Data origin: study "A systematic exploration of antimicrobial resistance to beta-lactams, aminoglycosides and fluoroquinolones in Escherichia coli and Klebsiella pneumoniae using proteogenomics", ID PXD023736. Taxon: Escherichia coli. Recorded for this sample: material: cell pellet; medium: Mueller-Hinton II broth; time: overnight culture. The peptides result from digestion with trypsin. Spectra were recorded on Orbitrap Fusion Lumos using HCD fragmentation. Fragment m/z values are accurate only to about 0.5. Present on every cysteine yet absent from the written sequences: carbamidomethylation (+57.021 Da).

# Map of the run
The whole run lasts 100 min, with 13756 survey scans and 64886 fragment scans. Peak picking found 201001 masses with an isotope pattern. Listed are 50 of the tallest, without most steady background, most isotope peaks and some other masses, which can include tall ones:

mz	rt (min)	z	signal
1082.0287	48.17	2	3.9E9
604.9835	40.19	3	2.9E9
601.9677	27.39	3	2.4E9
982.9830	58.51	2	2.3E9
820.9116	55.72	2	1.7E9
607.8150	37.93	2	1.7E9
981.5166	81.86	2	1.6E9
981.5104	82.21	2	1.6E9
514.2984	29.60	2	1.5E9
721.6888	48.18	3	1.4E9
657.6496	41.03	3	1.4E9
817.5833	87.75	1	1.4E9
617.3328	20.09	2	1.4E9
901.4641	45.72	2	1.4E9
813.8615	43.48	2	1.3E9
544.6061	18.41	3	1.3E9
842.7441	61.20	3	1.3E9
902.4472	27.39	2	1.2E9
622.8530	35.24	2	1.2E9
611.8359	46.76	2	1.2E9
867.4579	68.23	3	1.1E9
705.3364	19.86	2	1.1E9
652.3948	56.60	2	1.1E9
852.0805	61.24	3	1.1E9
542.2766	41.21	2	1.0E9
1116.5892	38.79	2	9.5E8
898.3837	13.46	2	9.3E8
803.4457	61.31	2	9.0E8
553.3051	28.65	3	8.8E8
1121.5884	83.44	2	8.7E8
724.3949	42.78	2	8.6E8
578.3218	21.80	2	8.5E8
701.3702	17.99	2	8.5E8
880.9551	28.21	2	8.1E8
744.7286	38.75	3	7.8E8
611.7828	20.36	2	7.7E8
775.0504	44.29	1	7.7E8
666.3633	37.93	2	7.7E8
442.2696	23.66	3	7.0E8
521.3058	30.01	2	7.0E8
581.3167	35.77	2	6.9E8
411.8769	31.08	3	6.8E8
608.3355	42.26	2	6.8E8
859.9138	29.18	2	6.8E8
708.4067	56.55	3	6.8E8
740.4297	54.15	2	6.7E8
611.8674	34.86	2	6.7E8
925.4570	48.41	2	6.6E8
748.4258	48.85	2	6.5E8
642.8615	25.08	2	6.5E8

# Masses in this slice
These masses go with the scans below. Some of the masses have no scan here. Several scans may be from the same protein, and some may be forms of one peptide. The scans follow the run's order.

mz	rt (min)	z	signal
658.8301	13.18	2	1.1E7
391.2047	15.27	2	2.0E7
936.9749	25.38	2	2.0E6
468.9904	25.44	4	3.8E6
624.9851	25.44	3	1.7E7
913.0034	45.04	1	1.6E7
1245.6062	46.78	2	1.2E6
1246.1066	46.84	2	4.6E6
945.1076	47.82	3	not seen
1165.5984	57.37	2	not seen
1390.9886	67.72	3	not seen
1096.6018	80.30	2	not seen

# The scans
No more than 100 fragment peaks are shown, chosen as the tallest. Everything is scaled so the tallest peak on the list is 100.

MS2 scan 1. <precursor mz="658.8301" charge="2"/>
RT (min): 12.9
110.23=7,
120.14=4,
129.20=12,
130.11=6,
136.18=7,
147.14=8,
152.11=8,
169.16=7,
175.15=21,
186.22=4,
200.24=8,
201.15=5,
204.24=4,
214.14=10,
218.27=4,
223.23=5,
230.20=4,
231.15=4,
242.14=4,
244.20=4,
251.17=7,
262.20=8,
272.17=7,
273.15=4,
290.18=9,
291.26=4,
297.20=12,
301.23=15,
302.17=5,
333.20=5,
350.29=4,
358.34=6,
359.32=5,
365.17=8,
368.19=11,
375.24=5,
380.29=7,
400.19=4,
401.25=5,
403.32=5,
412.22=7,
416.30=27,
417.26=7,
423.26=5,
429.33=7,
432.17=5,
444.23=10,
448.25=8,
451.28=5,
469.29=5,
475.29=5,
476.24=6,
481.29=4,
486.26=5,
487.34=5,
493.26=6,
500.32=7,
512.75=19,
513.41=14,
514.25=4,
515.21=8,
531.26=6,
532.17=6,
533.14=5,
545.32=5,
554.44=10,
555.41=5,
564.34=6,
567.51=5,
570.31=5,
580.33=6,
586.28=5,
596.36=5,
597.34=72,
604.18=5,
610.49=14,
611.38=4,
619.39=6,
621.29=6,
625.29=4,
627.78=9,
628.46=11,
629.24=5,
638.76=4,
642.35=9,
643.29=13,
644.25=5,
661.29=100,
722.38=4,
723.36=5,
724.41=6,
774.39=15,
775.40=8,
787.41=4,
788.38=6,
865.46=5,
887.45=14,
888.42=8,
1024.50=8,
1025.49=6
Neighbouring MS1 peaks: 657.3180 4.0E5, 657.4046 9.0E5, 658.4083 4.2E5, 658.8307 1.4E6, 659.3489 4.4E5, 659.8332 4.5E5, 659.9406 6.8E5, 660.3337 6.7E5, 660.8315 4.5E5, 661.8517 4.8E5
Peak annotations: no ion series assigned
Interpretation: unidentified

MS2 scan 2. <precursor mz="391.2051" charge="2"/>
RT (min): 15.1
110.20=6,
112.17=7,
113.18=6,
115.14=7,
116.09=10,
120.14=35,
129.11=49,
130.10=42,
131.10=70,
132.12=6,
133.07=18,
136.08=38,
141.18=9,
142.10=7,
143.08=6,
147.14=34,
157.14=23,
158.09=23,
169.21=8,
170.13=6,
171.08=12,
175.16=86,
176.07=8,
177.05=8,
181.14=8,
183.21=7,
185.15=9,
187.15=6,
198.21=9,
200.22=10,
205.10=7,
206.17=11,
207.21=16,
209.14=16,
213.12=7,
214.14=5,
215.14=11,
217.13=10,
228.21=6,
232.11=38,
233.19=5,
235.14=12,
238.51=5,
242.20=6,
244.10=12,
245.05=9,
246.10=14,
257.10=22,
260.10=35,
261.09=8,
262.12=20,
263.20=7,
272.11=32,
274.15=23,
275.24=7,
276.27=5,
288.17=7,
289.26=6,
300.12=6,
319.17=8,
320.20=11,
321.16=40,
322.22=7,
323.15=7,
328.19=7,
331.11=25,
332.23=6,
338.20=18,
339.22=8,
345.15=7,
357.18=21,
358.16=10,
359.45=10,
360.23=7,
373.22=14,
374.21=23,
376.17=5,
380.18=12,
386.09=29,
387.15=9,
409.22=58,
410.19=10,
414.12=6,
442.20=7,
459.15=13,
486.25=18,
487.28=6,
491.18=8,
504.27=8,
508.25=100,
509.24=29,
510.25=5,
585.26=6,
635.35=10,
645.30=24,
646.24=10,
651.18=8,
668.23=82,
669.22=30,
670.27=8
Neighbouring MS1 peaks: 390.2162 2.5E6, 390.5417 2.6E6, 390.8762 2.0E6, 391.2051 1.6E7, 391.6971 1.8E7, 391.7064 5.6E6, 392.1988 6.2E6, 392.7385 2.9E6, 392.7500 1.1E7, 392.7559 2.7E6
Peak annotations:
* 175.16 = y1 +R
* 262.12 = y2 +S
* 409.22 = y3 +F
* 129.11 = b2 +AG
* 260.10 = b3 +M
* 373.22 = b4 +L
* 157.14 = y1-H2O
* 158.09 = y1-NH3
* 504.27 = y4-H2O
* 242.20 = b3-H2O
* 232.11 = a3
* 120.14 = immonium F
* 410.19 = y3+i
Interpretation: AGMLFSR
Assignment confidence: 40%
Protein: HTH-type transcriptional regulator UlaR (ulaR, P0A9W2), if the peptide is right

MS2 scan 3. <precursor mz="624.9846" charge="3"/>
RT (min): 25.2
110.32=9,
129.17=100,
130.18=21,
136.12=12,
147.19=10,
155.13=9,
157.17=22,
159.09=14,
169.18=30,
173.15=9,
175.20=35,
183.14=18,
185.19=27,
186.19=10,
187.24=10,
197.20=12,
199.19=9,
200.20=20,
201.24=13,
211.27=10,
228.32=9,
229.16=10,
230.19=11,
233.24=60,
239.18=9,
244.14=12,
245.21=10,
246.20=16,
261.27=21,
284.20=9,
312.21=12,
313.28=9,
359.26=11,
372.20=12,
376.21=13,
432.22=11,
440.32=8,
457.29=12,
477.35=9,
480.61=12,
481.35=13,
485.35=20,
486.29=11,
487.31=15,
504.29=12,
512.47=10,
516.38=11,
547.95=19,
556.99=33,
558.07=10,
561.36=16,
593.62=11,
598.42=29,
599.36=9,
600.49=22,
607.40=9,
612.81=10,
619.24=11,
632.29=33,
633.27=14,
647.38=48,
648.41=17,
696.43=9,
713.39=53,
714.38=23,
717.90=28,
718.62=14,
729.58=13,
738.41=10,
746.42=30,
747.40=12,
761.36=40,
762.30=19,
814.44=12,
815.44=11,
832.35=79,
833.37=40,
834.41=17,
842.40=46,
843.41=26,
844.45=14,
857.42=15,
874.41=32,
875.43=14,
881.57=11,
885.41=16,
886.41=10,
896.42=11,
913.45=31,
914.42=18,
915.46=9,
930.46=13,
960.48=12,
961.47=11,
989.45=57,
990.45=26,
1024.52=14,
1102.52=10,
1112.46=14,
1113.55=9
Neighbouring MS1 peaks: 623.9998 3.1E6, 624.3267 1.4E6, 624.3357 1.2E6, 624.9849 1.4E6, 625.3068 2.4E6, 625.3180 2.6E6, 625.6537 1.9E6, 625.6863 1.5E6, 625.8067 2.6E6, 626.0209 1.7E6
Peak annotations:
* 175.20 = y1 +R
* 432.22 = y3 +QE
* 632.29 = y5 +AE
* 761.36 = y6 +E
* 832.35 = y7 +A
* 960.48 = y8 +K
* 516.38 = y9^2 +A
* 244.14 = b2 +RS
* 372.20 = b3 +Q
* 485.35 = b4 +I
* 598.42 = b5 +L
* 713.39 = b6 +D
* 842.40 = b7 +E
* 913.45 = b8 +A
* 556.99 = b10^2 +KA
* 129.17 = a1
* 457.29 = b8^2 or a4
* 814.44 = a7 or y7-H2O
* 619.24 = parent-H2O^3
* 599.36 = b5+i
* 633.27 = y5+i
* 714.38 = b6+i
* 762.30 = y6+i
* 833.37 = y7+i
* 843.41 = b7+i
* 914.42 = b8+i
Interpretation: RSQILDEAKAEAEQER
Assignment confidence: 99%
Protein: ATP synthase subunit b (atpF, P0ABA2)

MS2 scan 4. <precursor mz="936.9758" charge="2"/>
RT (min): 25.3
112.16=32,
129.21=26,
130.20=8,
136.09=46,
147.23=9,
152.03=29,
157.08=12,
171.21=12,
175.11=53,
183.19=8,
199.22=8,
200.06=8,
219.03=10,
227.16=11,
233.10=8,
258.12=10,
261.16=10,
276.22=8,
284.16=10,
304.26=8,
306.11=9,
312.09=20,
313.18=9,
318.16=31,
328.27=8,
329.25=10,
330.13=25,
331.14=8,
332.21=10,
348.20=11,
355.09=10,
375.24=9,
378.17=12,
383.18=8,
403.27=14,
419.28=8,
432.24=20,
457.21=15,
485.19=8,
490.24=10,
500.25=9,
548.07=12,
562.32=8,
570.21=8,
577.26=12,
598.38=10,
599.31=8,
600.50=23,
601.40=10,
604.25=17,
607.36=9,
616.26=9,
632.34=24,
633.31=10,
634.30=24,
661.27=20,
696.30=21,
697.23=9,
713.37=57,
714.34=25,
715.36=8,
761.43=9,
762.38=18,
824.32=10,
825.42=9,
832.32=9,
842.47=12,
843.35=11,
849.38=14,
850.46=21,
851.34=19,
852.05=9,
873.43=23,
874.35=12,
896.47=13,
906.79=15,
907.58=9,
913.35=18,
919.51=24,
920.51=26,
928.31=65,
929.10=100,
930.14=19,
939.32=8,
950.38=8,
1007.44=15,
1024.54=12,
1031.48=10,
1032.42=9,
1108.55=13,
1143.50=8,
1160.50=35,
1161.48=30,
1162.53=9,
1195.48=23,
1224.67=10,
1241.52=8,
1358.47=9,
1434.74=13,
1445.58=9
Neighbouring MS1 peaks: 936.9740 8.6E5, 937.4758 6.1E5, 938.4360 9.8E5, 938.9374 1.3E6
The same neutral mass as scan 3, in a different charge state and at about the same time. Recurring here: scan 3's b5, b6, b7, y1, y3, y5, y6 and y7.
Peak annotations:
* 175.11 = y1 +R
* 304.26 = y2 +E
* 432.24 = y3 +Q
* 632.34 = y5 +AE
* 761.43 = y6 +E
* 832.32 = y7 +A
* 1031.48 = y9 +AK
* 1160.50 = y10 +E
* 485.19 = b4
* 598.38 = b5 +L
* 713.37 = b6 +D
* 842.47 = b7 +E
* 1241.52 = b11
* 157.08 = y1-H2O
* 1143.50 = y10-NH3
* 227.16 = b2-NH3
* 355.09 = b3-NH3
* 696.30 = b6-NH3
* 896.47 = b8-NH3
* 1024.54 = b9-NH3
* 1224.67 = b11-NH3
* 457.21 = a4 or b8^2
* 928.31 = parent-H2O^2
* 633.31 = y5+i
* 697.23 = b6-NH3+i
* 714.34 = b6+i
* 1161.48 = y10+i
Interpretation: RSQILDEAKAEAEQER
Assignment confidence: 99%
Protein: ATP synthase subunit b (atpF, P0ABA2)

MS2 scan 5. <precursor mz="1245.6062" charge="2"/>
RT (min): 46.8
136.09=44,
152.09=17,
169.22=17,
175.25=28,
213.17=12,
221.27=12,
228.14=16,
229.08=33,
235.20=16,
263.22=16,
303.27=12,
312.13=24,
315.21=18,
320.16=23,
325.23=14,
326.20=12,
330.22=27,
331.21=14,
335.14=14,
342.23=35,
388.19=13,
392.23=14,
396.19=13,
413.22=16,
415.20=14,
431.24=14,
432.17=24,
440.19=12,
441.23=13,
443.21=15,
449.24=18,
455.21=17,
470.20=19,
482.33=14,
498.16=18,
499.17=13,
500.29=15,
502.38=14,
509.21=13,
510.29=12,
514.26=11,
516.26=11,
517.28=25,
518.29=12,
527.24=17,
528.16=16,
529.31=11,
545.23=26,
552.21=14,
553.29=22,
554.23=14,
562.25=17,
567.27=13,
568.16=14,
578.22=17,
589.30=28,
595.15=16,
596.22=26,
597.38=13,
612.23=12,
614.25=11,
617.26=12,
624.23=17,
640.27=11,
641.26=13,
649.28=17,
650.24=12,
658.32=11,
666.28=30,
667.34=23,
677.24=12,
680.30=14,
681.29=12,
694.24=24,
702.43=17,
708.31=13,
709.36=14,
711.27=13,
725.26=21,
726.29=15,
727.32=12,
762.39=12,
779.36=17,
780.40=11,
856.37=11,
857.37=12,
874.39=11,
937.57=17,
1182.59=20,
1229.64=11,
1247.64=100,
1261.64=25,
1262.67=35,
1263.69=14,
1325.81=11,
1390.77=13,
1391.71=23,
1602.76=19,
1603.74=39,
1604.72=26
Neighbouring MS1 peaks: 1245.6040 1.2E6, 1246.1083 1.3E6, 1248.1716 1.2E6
Peak annotations:
* 175.25 = y1 +R
* 312.13 = y2 +H
* 413.22 = y3 +T
* 470.20 = y4 +G
* 617.26 = y5 +M[Oxidation]
* 1325.81 = y12
* 263.22 = b2 +VY
* 320.16 = b3 +G
* 711.27 = b6 +YNN
* 1262.67 = b11
* 396.19 = y3-NH3
* 694.24 = b6-NH3
* 235.20 = a2
* 455.21 = a4
* 136.09 = immonium Y
* 1263.69 = b11+i
Interpretation: VYGYNNIPDEPVQASLIM[Oxidation]GTHR
Assignment confidence: 90%
Lower-ranked matches: INNAGAANAMNLCCTALLASRQR (prob. 5%)
Protein: Phenylalanine--tRNA ligase beta subunit (pheT, P07395)

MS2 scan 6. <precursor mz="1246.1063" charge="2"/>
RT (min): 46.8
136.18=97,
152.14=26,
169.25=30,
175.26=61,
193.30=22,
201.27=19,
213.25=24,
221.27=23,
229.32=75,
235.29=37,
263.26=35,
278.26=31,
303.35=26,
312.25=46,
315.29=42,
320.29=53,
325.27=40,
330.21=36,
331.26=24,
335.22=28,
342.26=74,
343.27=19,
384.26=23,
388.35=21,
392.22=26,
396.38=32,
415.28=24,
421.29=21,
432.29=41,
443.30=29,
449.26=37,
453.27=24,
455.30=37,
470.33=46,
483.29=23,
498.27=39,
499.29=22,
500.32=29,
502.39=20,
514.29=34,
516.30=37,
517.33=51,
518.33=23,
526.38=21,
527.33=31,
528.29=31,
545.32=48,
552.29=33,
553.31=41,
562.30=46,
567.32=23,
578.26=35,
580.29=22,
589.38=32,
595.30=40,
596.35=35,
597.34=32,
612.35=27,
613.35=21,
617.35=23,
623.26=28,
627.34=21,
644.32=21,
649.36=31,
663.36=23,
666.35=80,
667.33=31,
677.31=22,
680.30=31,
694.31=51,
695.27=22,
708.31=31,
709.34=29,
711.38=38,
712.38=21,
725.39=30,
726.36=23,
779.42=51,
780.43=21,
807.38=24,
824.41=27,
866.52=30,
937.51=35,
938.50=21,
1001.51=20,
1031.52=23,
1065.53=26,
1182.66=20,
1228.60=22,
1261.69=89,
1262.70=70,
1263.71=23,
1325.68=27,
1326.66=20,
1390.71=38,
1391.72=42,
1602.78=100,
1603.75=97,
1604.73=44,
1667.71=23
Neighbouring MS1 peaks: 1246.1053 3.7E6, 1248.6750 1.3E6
Peak annotations:
* 175.26 = y1 +R
* 312.25 = y2 +H
* 470.33 = y4 +GT
* 617.35 = y5 +M[Oxidation]
* 1001.51 = y9
* 1325.68 = y12 +PVQ
* 263.26 = b2 +VY
* 320.29 = b3 +G
* 483.29 = b4 +Y
* 711.38 = b6 +NN
* 824.41 = b7 +I
* 453.27 = y4-NH3
* 580.29 = b5-NH3
* 807.38 = b7-NH3
* 235.29 = a2
* 455.30 = a4
* 136.18 = immonium Y
* 712.38 = b6+i
* 1326.66 = y12+i
Interpretation: VYGYNNIPDEPVQASLIM[Oxidation]GTHR selected as M+1
Assignment confidence: 95%
Protein: Phenylalanine--tRNA ligase beta subunit (pheT, P07395)

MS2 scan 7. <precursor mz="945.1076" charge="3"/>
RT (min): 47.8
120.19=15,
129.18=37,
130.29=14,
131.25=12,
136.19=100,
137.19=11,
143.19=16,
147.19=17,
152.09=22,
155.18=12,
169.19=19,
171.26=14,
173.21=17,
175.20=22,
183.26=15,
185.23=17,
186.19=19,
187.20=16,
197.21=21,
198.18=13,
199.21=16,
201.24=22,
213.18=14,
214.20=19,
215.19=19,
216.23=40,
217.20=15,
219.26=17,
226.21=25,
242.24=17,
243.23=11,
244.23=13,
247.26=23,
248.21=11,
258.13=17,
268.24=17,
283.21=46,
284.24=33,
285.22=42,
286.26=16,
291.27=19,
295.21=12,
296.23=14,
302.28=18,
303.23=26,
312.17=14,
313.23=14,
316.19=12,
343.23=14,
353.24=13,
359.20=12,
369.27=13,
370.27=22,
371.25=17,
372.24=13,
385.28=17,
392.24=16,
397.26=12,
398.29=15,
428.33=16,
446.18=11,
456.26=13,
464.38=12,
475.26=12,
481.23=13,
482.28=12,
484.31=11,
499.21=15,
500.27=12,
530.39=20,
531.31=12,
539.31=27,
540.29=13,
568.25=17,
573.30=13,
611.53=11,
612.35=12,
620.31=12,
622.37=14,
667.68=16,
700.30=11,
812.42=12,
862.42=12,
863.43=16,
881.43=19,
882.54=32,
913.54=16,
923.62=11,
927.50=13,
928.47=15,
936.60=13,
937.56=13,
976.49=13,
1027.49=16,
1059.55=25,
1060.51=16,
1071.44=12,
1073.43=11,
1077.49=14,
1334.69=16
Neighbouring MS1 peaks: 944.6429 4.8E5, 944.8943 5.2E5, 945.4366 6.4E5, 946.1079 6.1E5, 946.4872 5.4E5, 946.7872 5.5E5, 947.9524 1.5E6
Peak annotations:
* 147.19 = y1 +K
* 291.27 = y3 +SG
* 392.24 = y4 +T
* 539.31 = y5 +F
* 216.23 = b2 +SQ
* 303.23 = b3 +S
* 882.54 = b17^2
* 129.18 = y1-H2O
* 186.19 = y2-H2O
* 285.22 = b3-H2O
* 398.29 = b4-H2O
* 120.19 = immonium F
* 136.19 = immonium Y
* 540.29 = y5+i
Interpretation: SQSITLSPQGSENSLYAGHW[Trp->Kynurenin]M[Oxidation]FTSGK
Assignment confidence: 30%
Protein: HTH-type transcriptional regulator UlaR (ulaR, P0A9W2), if the peptide is right

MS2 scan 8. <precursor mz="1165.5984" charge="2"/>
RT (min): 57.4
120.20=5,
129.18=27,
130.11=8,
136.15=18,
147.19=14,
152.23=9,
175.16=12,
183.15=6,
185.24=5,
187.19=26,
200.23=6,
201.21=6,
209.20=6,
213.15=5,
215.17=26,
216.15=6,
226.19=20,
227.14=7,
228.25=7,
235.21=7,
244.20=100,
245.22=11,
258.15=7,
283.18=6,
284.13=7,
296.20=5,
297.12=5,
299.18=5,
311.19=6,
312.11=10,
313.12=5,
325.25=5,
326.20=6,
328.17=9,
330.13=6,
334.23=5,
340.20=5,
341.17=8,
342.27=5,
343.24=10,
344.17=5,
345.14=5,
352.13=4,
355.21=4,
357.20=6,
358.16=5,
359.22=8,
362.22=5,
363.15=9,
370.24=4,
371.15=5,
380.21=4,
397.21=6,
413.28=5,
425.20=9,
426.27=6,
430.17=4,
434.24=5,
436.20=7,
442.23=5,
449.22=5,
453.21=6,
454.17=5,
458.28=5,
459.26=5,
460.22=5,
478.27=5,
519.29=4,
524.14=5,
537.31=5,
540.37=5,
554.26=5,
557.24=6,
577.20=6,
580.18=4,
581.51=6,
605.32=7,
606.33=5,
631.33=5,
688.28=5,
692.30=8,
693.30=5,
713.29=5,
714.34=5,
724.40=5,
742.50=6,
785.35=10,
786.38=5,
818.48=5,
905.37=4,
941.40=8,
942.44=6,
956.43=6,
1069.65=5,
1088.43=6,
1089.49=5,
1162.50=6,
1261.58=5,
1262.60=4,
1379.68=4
Peak annotations:
* 147.19 = y1 +K
* 244.20 = y2 +P
* 359.22 = y3 +D
* 458.28 = y4 +V
* 605.32 = y5 +F
* 692.30 = y6 +S
* 956.43 = y8 +TY
* 1069.65 = y9 +I
* 215.17 = b2 +TL
* 328.17 = b3 +L
* 442.23 = b4 +N
* 557.24 = b5 +D
* 742.50 = b7 +KG
* 1261.58 = b11
* 129.18 = y1-H2O
* 226.19 = y2-H2O
* 341.17 = y3-H2O
* 425.20 = b4-NH3
* 540.37 = b5-NH3
* 724.40 = b7-H2O
* 187.19 = a2
* 714.34 = a7
* 120.20 = immonium F
* 136.15 = immonium Y
* 1262.60 = b11+i
Interpretation: TLLNDKGYQEVITYSFVDPK
Assignment confidence: 99%
Protein: Phenylalanine--tRNA ligase beta subunit (pheT, P07395)

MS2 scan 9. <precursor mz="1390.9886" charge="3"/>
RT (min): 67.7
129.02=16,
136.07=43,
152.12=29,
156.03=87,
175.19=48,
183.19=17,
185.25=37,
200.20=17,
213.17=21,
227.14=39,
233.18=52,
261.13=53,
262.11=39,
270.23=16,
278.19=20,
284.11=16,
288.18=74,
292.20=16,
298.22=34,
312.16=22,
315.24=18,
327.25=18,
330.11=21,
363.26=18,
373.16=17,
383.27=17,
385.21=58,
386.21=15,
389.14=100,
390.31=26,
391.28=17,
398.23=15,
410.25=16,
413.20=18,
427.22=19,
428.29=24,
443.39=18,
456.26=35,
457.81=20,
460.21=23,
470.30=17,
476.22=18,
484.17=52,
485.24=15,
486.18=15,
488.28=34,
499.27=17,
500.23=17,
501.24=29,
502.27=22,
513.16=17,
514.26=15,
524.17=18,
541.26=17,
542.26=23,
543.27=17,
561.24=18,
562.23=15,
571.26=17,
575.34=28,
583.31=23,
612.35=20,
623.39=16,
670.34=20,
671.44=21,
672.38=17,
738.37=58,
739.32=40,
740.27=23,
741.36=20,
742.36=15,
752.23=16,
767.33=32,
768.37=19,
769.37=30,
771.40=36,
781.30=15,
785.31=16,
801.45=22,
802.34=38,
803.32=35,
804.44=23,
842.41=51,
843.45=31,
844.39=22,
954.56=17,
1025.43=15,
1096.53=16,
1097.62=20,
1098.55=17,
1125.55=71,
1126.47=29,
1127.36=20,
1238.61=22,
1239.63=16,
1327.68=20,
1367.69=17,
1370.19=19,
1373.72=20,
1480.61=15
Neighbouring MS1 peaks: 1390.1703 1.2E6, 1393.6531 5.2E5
Peak annotations:
* 175.19 = y1 +R
* 288.18 = y2 +I
* 561.24 = y5 +GTD
* 771.40 = y7 +PI
* 842.41 = y8 +A
* 1125.55 = y11 +PAD
* 1238.61 = y12 +L
* 1367.69 = y13 +E
* 1096.53 = y21^2
* 136.07 = b2^2 +LR
* 327.25 = b3 +G
* 456.26 = b4 +E
* 769.37 = b7 +PSE
* 1480.61 = b13
* 428.29 = a4
* 612.35 = a6
* 270.23 = b2 or y2-H2O
* 385.21 = b7^2 or y3-H2O
* 843.45 = y8+i
* 1126.47 = y11+i
* 1239.63 = y12+i
Interpretation: LRGEPSEGM[Oxidation]LCSFSELGISDDHSGIIELPADAPIGTDIR
Assignment confidence: 90%
Protein: Phenylalanine--tRNA ligase beta subunit (pheT, P07395)

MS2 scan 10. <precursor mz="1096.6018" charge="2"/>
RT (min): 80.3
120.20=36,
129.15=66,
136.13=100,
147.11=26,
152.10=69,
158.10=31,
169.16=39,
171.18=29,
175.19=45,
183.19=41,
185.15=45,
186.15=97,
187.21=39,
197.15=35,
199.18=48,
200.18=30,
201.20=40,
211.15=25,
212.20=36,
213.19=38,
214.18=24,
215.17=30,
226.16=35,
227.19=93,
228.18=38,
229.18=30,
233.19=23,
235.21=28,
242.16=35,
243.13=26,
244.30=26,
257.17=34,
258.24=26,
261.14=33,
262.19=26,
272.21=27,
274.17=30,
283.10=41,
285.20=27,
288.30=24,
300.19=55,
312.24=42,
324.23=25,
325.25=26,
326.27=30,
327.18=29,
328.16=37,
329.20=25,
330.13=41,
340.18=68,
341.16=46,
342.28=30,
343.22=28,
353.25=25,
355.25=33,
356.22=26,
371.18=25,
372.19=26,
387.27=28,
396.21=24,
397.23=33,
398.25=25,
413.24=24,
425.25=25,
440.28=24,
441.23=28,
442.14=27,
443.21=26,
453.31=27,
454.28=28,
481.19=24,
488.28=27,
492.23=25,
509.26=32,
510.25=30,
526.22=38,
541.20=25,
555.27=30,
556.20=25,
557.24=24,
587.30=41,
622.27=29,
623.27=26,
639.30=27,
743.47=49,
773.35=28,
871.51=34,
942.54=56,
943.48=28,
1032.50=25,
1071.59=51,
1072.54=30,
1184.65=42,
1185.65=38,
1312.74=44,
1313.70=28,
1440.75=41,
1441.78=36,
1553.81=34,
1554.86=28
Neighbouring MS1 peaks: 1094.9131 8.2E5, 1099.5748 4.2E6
Peak annotations:
* 274.17 = y2 +RV
* 387.27 = y3 +L
* 587.30 = y5 +SI
* 743.47 = y7 +GV
* 871.51 = y8 +Q
* 942.54 = y9 +A
* 1071.59 = y10 +E
* 1184.65 = y11 +L
* 1312.74 = y12 +Q
* 1440.75 = y13 +Q
* 1553.81 = y14 +L
* 186.15 = b2 +NA
* 300.19 = b3 +N
* 397.23 = b4 +P
* 526.22 = b5 +E
* 639.30 = b6 +I
* 283.10 = b3-NH3
* 622.27 = b6-NH3
* 158.10 = a2
* 272.21 = a3
* 943.48 = y9+i
* 1072.54 = y10+i
* 1185.65 = y11+i
* 1313.70 = y12+i
* 1441.78 = y13+i
* 1554.86 = y14+i
Interpretation: NANPEILQQLEAQGVSILRV
Assignment confidence: 99%
Protein: HTH-type transcriptional regulator UlaR (ulaR, P0A9W2)

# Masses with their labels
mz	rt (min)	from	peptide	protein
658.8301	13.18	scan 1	unknown	-
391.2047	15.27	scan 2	AGMLFSR (only a guess)	ulaR, if the peptide is right
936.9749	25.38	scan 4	RSQILDEAKAEAEQER	atpF
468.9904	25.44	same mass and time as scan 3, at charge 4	RSQILDEAKAEAEQER	atpF
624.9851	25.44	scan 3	RSQILDEAKAEAEQER	atpF
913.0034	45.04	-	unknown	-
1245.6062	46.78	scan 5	VYGYNNIPDEPVQASLIM[Oxidation]GTHR	pheT
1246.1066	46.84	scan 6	VYGYNNIPDEPVQASLIM[Oxidation]GTHR selected as M+1	pheT
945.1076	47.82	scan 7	SQSITLSPQGSENSLYAGHW[Trp->Kynurenin]M[Oxidation]FTSGK (only a guess)	ulaR, if the peptide is right
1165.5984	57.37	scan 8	TLLNDKGYQEVITYSFVDPK	pheT
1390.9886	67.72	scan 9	LRGEPSEGM[Oxidation]LCSFSELGISDDHSGIIELPADAPIGTDIR	pheT
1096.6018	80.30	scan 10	NANPEILQQLEAQGVSILRV	ulaR

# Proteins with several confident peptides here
- Scans 5, 6, 8 and 9: 3 peptides of Phenylalanine--tRNA ligase beta subunit (pheT, P07395). These scans cover residues 110-148, 468-489 and 500-519 of its 795 residues.